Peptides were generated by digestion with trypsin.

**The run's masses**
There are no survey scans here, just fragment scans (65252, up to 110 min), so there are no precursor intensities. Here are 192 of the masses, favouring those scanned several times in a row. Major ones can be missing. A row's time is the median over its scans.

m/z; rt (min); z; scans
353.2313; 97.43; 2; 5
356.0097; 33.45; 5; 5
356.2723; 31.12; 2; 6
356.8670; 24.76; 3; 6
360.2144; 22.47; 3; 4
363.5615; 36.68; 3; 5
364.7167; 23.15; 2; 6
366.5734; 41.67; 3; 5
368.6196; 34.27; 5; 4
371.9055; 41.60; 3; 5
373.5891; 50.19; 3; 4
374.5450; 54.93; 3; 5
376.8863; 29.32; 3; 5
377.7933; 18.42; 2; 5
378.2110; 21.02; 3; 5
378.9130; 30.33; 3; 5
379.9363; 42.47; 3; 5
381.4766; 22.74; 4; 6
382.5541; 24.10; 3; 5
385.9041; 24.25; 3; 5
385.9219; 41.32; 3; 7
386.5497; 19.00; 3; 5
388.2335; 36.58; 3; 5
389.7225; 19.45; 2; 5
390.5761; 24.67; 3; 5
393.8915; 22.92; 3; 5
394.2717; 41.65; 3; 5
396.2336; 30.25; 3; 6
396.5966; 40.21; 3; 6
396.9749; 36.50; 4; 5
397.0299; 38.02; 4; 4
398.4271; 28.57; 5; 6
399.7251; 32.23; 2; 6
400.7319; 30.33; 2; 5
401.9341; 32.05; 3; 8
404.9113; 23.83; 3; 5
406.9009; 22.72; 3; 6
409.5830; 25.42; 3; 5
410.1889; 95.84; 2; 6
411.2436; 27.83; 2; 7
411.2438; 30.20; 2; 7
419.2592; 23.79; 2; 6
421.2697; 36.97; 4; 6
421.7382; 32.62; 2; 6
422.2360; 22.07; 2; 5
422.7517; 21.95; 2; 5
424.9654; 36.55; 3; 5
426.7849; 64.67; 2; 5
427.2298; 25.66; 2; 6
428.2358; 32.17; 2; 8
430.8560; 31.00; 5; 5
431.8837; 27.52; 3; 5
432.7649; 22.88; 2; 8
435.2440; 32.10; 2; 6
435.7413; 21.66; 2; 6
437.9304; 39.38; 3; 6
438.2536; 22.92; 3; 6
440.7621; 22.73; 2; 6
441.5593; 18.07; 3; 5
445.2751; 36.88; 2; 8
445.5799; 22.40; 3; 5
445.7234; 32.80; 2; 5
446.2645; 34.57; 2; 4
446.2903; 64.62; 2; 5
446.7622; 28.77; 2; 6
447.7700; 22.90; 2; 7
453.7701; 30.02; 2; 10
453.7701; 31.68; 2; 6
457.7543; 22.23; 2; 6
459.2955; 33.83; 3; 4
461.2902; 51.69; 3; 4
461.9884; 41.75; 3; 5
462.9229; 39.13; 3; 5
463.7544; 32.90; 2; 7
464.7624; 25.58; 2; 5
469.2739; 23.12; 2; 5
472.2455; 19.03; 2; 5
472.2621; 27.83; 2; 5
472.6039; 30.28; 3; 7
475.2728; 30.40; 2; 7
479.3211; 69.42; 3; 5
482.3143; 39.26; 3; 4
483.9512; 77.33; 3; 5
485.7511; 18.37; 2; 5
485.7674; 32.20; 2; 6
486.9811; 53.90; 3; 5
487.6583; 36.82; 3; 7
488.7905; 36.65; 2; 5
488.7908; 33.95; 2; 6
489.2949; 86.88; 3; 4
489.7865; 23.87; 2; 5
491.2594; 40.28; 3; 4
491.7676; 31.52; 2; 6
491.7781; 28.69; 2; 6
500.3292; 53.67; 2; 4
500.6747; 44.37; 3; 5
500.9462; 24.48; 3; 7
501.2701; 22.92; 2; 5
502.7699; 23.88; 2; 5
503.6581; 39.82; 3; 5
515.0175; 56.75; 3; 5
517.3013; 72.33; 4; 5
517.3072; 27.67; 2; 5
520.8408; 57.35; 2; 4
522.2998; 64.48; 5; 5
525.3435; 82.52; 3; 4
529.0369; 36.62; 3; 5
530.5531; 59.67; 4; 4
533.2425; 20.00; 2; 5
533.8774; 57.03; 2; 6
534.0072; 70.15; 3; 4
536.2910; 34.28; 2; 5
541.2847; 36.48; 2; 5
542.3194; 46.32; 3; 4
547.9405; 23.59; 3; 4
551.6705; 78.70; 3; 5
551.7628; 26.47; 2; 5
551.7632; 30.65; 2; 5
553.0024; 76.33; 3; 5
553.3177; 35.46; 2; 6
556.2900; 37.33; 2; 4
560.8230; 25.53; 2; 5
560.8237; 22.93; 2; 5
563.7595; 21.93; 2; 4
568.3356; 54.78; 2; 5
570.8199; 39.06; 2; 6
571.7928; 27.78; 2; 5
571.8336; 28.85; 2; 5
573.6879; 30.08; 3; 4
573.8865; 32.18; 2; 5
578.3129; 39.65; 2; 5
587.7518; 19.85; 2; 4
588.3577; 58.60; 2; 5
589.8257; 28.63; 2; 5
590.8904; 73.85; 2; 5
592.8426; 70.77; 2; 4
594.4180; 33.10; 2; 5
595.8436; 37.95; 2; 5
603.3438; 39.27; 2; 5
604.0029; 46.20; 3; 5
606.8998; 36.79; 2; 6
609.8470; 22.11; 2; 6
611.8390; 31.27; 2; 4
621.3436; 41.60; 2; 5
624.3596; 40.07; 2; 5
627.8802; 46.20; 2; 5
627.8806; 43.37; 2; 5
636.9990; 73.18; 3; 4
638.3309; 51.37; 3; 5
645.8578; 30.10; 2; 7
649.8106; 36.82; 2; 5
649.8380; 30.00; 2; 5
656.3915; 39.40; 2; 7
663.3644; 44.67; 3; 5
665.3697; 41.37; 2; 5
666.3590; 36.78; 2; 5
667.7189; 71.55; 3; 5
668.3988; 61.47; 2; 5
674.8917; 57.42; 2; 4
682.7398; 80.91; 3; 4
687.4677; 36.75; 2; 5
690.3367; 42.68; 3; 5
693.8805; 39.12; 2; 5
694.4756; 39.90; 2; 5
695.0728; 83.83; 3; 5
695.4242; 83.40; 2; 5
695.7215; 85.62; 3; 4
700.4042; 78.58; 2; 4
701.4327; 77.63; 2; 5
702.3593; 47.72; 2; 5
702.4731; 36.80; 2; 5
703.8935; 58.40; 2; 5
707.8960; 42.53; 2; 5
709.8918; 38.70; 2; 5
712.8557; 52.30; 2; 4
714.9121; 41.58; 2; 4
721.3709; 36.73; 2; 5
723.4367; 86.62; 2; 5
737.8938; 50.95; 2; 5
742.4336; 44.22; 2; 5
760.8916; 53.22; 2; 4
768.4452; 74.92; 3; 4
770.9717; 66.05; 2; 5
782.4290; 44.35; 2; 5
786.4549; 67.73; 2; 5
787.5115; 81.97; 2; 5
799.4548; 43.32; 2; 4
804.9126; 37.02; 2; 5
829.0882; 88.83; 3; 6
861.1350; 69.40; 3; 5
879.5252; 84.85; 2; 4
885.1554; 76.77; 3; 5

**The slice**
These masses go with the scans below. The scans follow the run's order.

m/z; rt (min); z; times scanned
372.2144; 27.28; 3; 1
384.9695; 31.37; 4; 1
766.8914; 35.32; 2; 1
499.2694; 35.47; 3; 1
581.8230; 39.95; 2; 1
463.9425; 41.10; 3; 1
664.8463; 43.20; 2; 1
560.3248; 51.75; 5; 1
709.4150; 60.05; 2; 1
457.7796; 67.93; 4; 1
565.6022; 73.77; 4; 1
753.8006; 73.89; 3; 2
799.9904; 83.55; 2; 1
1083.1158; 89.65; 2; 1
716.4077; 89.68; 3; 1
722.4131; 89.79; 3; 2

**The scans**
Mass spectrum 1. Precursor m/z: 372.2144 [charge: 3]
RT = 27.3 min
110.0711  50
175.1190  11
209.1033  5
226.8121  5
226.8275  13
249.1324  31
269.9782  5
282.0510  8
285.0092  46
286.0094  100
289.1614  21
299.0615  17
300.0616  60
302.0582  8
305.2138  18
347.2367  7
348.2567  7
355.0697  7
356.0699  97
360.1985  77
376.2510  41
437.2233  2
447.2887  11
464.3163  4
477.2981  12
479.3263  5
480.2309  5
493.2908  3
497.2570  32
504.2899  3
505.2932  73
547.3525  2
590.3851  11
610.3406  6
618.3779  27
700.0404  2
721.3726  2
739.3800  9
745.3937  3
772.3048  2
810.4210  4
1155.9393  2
Best candidate: [+304.2071]-AQ[+0.9840]IHAGGR [very high, 99%]
Matched peaks:
  110.07 Imm-H
  175.12 y_1
  209.10 internal-HA
  249.13 y_5++
  289.16 y_3
  305.21 intact tag
  348.26 a_1
  360.20 y_4
  376.25 b_1
  477.30 a_2
  480.23 y_5-NH3
  497.26 y_5
  505.29 b_2
  590.39 a_3
  610.34 y_6
  618.38 b_3
  739.38 y_7

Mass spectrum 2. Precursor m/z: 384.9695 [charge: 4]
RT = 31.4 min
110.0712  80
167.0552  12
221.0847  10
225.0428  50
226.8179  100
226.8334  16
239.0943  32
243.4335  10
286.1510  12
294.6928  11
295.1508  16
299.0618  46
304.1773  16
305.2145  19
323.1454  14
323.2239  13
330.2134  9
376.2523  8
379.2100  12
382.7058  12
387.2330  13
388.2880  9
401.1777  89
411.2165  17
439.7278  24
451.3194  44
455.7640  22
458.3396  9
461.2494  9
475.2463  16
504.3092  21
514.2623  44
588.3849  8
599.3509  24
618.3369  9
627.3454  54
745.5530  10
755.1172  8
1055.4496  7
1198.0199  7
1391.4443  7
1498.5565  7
Best candidate: REDLLHGGAHK[+304.2071] [very high, 99%]
Matched peaks:
  110.07 Imm-H
  286.15 b_2
  294.69 y_2++
  304.18 y_6+++
  305.21 intact tag
  323.15 internal-HGGA
  330.21 y_3++
  382.71 b_6++
  387.23 y_5++
  401.18 b_3
  411.22 b_7++
  439.73 b_8++
  451.32 y_1
  455.76 y_6++
  475.25 b_9++
  514.26 b_4
  588.38 y_2
  599.35 a_5
  627.35 b_5

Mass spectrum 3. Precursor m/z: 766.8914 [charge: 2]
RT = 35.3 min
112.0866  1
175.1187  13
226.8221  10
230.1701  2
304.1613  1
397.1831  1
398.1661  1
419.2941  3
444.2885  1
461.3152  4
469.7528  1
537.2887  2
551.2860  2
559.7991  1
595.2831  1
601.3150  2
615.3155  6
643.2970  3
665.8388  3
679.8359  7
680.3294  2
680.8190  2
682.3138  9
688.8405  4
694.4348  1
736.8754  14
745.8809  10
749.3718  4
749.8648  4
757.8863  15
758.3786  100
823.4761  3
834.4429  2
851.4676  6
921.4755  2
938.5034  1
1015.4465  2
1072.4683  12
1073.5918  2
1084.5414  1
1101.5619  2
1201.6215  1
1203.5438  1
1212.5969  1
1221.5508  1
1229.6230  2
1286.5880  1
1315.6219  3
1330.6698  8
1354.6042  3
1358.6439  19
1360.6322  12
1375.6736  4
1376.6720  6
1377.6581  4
Best candidate: [+304.2071]-RGGFESYQER [very high, 99%]
Matched peaks:
  112.09 Imm-R-NH3
  175.12 y_1
  304.16 y_2
  461.32 b_1
  469.75 b_6++
  551.29 b_7++
  595.28 y_4
  615.32 b_8++
  679.84 b_9++
  682.31 y_5
  757.89 p-H2O++
  758.38 p-NH3++
  823.48 a_5
  834.44 b_5-NH3
  851.47 b_5
  921.48 b_6-NH3
  938.50 b_6
  1015.45 y_8
  1072.47 y_9
  1084.54 b_7-NH3
  1101.56 b_7
  1201.62 a_8
  1212.60 b_8-NH3
  1229.62 b_8

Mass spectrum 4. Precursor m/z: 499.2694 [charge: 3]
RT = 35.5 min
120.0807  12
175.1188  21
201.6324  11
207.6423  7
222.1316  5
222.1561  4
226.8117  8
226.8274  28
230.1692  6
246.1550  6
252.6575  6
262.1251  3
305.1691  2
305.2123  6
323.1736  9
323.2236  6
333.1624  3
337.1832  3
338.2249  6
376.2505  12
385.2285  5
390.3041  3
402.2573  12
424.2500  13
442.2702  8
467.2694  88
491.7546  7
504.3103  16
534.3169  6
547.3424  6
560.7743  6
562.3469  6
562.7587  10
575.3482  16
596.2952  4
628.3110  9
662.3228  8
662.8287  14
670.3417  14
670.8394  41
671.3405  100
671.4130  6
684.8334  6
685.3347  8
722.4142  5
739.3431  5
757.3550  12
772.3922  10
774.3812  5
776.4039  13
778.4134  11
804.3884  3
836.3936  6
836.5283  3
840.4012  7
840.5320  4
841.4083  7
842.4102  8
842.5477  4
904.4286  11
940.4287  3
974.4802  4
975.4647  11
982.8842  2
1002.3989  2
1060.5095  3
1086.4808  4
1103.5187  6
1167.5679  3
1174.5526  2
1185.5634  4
Best candidate: [+304.2071]-AQAFEQDRAR [very high, 99%]
Matched peaks:
  120.08 Imm-F
  175.12 y_1
  201.63 y_3++
  246.16 y_2
  305.21 intact tag
  323.17 y_5++
  376.25 b_1
  385.23 y_3-NH3
  402.26 y_3
  504.31 b_2
  547.34 a_3
  560.77 y_9++
  575.35 b_3
  628.31 y_5-NH3
  722.41 b_4
  757.36 y_6-NH3
  774.38 y_6
  904.43 y_7-NH3
  974.48 y_8-H2O
  975.46 y_8-NH3
  1103.52 y_9-NH3

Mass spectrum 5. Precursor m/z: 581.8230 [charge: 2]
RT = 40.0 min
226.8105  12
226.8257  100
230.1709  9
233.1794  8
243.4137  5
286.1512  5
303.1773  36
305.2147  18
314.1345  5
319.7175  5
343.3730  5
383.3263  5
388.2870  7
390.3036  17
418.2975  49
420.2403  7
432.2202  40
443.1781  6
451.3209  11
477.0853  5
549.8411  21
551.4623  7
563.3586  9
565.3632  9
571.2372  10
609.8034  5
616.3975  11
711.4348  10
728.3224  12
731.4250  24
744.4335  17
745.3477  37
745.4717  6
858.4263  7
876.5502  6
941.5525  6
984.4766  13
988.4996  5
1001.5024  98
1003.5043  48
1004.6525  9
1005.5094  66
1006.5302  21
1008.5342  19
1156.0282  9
Best candidate: [+304.2071]-LPTDEQR [very low, 35%]
Matched peaks:
  286.15 y_2-NH3
  303.18 y_2
  305.21 intact tag
  314.13 internal-PTD
  390.30 a_1
  418.30 b_1
  432.22 y_3
  443.18 internal-PTDE
  571.24 internal-PTDEQ
  616.40 b_3
  728.32 y_6-NH3
  731.43 b_4
  745.35 y_6

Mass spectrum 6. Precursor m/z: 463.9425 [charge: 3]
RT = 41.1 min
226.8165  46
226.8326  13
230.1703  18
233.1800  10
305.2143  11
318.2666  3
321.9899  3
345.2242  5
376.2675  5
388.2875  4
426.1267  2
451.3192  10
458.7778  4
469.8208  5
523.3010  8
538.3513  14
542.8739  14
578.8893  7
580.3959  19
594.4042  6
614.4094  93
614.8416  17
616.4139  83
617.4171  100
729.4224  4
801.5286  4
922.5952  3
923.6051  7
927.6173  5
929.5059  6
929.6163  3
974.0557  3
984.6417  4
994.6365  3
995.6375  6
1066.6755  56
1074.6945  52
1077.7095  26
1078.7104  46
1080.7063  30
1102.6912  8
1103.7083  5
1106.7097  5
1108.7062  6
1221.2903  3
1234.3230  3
Best candidate: [+304.2071]-RAELAAEVAR [high, 90%]
Matched peaks:
  305.21 intact tag
  345.22 y_3
  458.78 b_6++
  523.30 b_7++
  729.42 y_7
  929.51 y_9

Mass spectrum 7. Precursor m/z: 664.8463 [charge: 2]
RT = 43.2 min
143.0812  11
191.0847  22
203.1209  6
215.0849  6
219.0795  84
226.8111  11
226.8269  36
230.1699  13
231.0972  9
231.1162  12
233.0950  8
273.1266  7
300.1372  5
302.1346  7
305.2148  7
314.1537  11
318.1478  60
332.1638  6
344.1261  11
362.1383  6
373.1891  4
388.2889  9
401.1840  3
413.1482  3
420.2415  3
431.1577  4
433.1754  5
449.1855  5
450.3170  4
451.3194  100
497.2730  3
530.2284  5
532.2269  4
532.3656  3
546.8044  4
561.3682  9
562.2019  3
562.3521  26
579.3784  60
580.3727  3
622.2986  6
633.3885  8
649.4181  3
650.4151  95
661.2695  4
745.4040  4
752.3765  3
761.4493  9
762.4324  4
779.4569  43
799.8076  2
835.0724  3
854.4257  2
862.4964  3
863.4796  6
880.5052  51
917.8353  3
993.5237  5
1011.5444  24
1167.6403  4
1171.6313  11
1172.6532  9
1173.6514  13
Best candidate: SMVMTEAQK[+304.2071] [very high, 99%]
Matched peaks:
  191.08 a_2
  203.12 internal-MV-CO
  215.08 internal-MT-H2O
  219.08 b_2
  231.10 internal-TE
  231.12 internal-MV
  233.10 internal-MT
  300.14 b_3-H2O
  302.13 internal-TEA
  305.21 intact tag
  314.15 internal-VMT-H2O
  318.15 b_3
  332.16 internal-VMT
  344.13 internal-MTE-H2O
  362.14 internal-MTE
  433.18 internal-MTEA
  449.19 b_4
  451.32 y_1
  497.27 y_6-H2O++
  532.23 b_5-H2O
  546.80 y_7-H2O++
  561.37 y_2-H2O
  562.35 y_2-NH3
  579.38 y_2
  633.39 y_3-NH3
  650.42 y_3
  661.27 b_6-H2O
  761.45 y_4-H2O
  762.43 y_4-NH3
  779.46 y_4
  862.50 y_5-H2O
  863.48 y_5-NH3
  880.51 y_5
  1011.54 y_6

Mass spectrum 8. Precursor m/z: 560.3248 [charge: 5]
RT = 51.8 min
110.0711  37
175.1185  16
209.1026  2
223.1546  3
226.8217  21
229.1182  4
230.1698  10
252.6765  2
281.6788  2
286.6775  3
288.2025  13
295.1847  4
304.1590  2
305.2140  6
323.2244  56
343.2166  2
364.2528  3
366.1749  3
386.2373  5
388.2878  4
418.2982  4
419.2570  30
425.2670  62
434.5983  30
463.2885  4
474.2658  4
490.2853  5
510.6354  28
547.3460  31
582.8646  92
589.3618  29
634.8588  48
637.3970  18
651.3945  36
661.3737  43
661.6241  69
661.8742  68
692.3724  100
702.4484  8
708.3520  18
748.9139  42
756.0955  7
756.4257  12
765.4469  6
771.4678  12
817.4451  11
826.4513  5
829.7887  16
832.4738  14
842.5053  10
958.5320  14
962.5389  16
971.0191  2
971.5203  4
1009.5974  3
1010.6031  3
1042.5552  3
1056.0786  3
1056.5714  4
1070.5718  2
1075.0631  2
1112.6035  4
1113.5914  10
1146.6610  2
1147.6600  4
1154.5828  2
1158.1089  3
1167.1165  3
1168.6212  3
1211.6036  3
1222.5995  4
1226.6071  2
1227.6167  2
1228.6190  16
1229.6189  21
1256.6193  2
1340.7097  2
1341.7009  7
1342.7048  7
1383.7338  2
Best candidate: not identified

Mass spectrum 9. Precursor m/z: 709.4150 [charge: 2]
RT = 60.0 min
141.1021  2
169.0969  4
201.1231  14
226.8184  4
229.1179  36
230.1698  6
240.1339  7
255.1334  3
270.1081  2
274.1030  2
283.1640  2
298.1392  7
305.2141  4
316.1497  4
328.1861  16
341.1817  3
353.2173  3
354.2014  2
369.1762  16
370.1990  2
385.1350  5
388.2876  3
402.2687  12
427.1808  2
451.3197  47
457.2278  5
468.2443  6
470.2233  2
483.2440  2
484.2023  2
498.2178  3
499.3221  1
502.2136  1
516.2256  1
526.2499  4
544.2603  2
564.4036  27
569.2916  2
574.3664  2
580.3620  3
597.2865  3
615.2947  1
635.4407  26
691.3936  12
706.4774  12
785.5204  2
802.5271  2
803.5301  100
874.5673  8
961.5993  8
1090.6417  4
Best candidate: DLVESAPAALK[+304.2071] [very high, 99%]
Matched peaks:
  141.10 internal-AP-CO
  169.10 internal-AP
  201.12 a_2
  229.12 b_2
  240.13 internal-APA
  298.14 internal-VES-H2O
  305.21 intact tag
  316.15 internal-VES
  328.19 b_3
  353.22 internal-PAAL
  402.27 y_5++
  451.32 y_1
  457.23 b_4
  526.25 b_5-H2O
  544.26 b_5
  564.40 y_2
  597.29 b_6-H2O
  615.29 b_6
  635.44 y_3
  706.48 y_4
  803.53 y_5
  874.57 y_6
  961.60 y_7
  1090.64 y_8

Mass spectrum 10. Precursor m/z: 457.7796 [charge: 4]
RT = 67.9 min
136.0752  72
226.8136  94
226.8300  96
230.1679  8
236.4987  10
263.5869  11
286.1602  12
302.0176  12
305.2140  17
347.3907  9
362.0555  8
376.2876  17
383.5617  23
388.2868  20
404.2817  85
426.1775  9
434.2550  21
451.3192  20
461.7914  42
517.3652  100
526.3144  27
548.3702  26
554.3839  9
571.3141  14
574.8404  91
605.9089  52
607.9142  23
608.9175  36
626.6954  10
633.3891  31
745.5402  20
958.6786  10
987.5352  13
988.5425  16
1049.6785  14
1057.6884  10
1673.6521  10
Best candidate: [+304.2071]-VIYPEAFRPK[+304.2071] [very high, 99%]
Matched peaks:
  136.08 Imm-Y
  305.21 intact tag
  376.29 a_1
  383.56 y_7+++
  404.28 b_1
  451.32 y_1
  461.79 y_5++
  517.37 b_2
  526.31 y_6++
  548.37 y_2
  574.84 y_7++

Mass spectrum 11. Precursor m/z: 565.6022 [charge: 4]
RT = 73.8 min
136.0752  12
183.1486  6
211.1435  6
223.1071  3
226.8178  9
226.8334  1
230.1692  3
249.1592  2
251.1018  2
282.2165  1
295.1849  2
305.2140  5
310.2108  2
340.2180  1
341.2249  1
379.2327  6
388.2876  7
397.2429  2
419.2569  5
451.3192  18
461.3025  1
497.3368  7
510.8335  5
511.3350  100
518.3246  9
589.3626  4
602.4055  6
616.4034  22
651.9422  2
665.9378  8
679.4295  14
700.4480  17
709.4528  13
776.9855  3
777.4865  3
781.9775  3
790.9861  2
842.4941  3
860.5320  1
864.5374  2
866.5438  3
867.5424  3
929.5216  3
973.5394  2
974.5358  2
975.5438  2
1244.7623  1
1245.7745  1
Best candidate: [+304.2071]-NVAK[+304.2071]PLVSYIDK[+304.2071] [very high, 99%]
Matched peaks:
  136.08 Imm-Y
  183.15 internal-PL-CO
  211.14 internal-PL
  223.11 internal-SY-CO
  251.10 internal-SY
  305.21 intact tag
  310.21 internal-PLV
  340.22 y_3++
  397.24 internal-PLVS
  419.26 b_1
  451.32 y_1
  511.34 b_4++
  518.32 b_2
  589.36 b_3
  616.40 b_6++
  665.94 b_7++
  679.43 y_3
  700.45 b_8-H2O++
  709.45 b_8++
  781.98 b_9-H2O++
  790.99 b_9++
  842.49 y_4
  929.52 y_5

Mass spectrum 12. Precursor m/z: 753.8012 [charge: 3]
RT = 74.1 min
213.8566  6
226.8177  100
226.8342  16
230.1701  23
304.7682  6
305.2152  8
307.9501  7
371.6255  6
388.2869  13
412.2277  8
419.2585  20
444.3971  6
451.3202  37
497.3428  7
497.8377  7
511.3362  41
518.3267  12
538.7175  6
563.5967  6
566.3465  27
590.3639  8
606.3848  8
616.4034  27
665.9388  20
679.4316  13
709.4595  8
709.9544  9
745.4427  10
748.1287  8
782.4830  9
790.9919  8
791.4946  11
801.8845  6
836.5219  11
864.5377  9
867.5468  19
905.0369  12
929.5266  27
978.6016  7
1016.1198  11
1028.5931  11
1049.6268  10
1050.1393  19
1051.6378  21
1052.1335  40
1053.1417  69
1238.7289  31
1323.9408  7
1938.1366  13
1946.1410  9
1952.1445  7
Same neutral mass as scan 11, at another charge and at about the same time. The peaks in common include that scan's b_4++, b_6++, b_7++, b_8++, b_9++, y_1, y_3 and y_5.
Best candidate: [+304.2071]-NVAK[+304.2071]PLVSYIDK[+304.2071] [very high, 99%]
Matched peaks:
  305.22 intact tag
  419.26 b_1
  451.32 y_1
  511.34 b_4++
  518.33 b_2
  566.35 y_2
  616.40 b_6++
  665.94 b_7++
  679.43 y_3
  709.46 b_8++
  748.13 p-NH3+++
  790.99 b_9++
  791.49 b_9++ isotope
  905.04 b_11++
  929.53 y_5
  1028.59 y_6
  1238.73 y_8

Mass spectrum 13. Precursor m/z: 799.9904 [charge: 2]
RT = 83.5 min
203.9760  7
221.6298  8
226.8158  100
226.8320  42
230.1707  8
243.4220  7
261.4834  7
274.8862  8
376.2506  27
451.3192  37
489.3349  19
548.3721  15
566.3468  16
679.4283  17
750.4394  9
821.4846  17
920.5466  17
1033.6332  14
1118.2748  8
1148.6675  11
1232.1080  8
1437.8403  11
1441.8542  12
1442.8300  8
Best candidate: [+304.2071]-AIFNAVLDK[+304.2071] [very high, 99%]
Matched peaks:
  376.25 b_1
  451.32 y_1
  489.33 b_2
  566.35 y_2
  679.43 y_3
  750.44 b_4
  821.48 b_5
  920.55 b_6
  1033.63 b_7
  1148.67 b_8

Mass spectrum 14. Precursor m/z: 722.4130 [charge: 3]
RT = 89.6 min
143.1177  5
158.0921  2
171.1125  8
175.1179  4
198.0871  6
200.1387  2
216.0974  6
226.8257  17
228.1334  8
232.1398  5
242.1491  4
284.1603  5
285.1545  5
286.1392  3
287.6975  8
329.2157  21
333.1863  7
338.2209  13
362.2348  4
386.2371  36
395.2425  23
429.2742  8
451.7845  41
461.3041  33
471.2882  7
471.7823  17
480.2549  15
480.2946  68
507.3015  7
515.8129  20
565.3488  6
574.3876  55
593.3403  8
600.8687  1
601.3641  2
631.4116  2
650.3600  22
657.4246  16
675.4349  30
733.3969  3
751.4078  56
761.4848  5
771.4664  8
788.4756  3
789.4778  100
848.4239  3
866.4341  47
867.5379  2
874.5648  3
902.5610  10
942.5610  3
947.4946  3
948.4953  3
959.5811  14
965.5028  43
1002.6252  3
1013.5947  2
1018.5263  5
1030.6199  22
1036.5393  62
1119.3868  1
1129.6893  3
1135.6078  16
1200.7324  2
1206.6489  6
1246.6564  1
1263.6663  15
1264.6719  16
Best candidate: [+304.2071]-GVLTNLGAVAVDTGIFTGR [very high, 99%]
Matched peaks:
  143.12 internal-LG-CO
  158.09 y_1-NH3
  171.11 internal-LG
  175.12 y_1
  198.09 internal-TN-H2O
  200.14 internal-NL-CO
  216.10 internal-TN
  228.13 internal-NL
  232.14 y_2
  242.15 internal-LGA
  285.15 internal-NLG
  286.14 internal-AVD
  333.19 y_3
  362.23 b_1
  461.30 b_2
  480.25 y_4
  574.39 b_3
  593.34 y_5
  650.36 y_6
  657.42 b_4-H2O
  675.43 b_4
  733.40 y_7-H2O
  751.41 y_7
  761.48 a_5
  771.47 b_5-H2O
  789.48 b_5
  848.42 y_8-H2O
  866.43 y_8
  874.56 a_6
  902.56 b_6
  942.56 b_7-NH3
  947.49 y_9-H2O
  948.50 y_9-H2O isotope
  959.58 b_7
  965.50 y_9
  1002.63 a_8
  1013.59 b_8-NH3
  1018.53 y_10-H2O
  1030.62 b_8
  1036.54 y_10
  1129.69 b_9
  1135.61 y_11
  1200.73 b_10
  1206.65 y_12
  1263.67 y_13
  1264.67 y_13 isotope

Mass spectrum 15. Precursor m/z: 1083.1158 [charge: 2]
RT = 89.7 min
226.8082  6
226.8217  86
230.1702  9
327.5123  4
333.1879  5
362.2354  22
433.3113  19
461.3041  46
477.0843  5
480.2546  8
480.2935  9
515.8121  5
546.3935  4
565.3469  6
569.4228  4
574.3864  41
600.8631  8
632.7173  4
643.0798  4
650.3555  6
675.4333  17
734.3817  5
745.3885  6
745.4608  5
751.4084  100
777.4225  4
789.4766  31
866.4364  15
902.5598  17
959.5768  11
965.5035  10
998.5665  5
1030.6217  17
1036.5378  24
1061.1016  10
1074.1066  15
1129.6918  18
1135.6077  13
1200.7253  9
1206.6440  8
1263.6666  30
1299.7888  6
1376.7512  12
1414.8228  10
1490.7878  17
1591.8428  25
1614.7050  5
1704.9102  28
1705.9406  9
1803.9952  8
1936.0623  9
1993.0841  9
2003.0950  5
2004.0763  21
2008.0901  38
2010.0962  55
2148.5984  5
The same neutral mass as scan 14, in a different charge state and at about the same time. The peaks in common include that scan's y_6, y_7, y_8, y_9, y_10, y_11, y_12 and y_13.
Best candidate: [+304.2071]-GVLTNLGAVAVDTGIFTGR [very high, 99%]
Matched peaks:
  333.19 y_3
  362.24 b_1
  433.31 a_2
  461.30 b_2
  480.25 y_4
  546.39 a_3
  574.39 b_3
  650.36 y_6
  675.43 b_4
  734.38 y_7-NH3
  751.41 y_7
  789.48 b_5
  866.44 y_8
  902.56 b_6
  959.58 b_7
  965.50 y_9
  1030.62 b_8
  1036.54 y_10
  1074.11 p-H2O++
  1129.69 b_9
  1135.61 y_11
  1200.73 b_10
  1206.64 y_12
  1263.67 y_13
  1299.79 b_11
  1376.75 y_14
  1414.82 b_12
  1490.79 y_15
  1591.84 y_16
  1704.91 y_17
  1804.00 y_18

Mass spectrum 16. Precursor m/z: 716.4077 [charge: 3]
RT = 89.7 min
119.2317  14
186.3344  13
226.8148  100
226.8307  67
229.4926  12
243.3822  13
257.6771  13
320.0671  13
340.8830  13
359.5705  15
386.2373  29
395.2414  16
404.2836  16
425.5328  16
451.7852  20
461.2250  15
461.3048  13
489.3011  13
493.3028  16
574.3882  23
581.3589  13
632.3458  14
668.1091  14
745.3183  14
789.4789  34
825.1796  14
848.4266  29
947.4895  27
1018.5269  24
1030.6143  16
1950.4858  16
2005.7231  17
Best candidate: [+304.2071]-GVLTNLGAVAVDTGIFT[-18.0106]GR [very low, 30%]
Matched peaks:
  461.30 b_2
  574.39 b_3
  632.35 y_6
  789.48 b_5
  848.43 y_8
  947.49 y_9
  1018.53 y_10
  1030.61 b_8

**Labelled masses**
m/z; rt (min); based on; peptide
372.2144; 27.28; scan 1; [+304.2071]-AQ[+0.9840]IHAGGR
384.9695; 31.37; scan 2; REDLLHGGAHK[+304.2071]
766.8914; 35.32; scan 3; [+304.2071]-RGGFESYQER
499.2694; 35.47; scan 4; [+304.2071]-AQAFEQDRAR
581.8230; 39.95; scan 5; [+304.2071]-LPTDEQR (only a guess)
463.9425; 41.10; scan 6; [+304.2071]-RAELAAEVAR
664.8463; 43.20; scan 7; SMVMTEAQK[+304.2071]
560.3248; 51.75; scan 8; unlabelled
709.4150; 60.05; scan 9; DLVESAPAALK[+304.2071]
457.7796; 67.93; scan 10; [+304.2071]-VIYPEAFRPK[+304.2071]
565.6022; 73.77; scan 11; [+304.2071]-NVAK[+304.2071]PLVSYIDK[+304.2071]
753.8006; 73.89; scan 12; [+304.2071]-NVAK[+304.2071]PLVSYIDK[+304.2071]
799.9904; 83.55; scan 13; [+304.2071]-AIFNAVLDK[+304.2071]
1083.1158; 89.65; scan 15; [+304.2071]-GVLTNLGAVAVDTGIFTGR
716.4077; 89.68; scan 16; [+304.2071]-GVLTNLGAVAVDTGIFT[-18.0106]GR (only a guess)
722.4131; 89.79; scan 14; [+304.2071]-GVLTNLGAVAVDTGIFTGR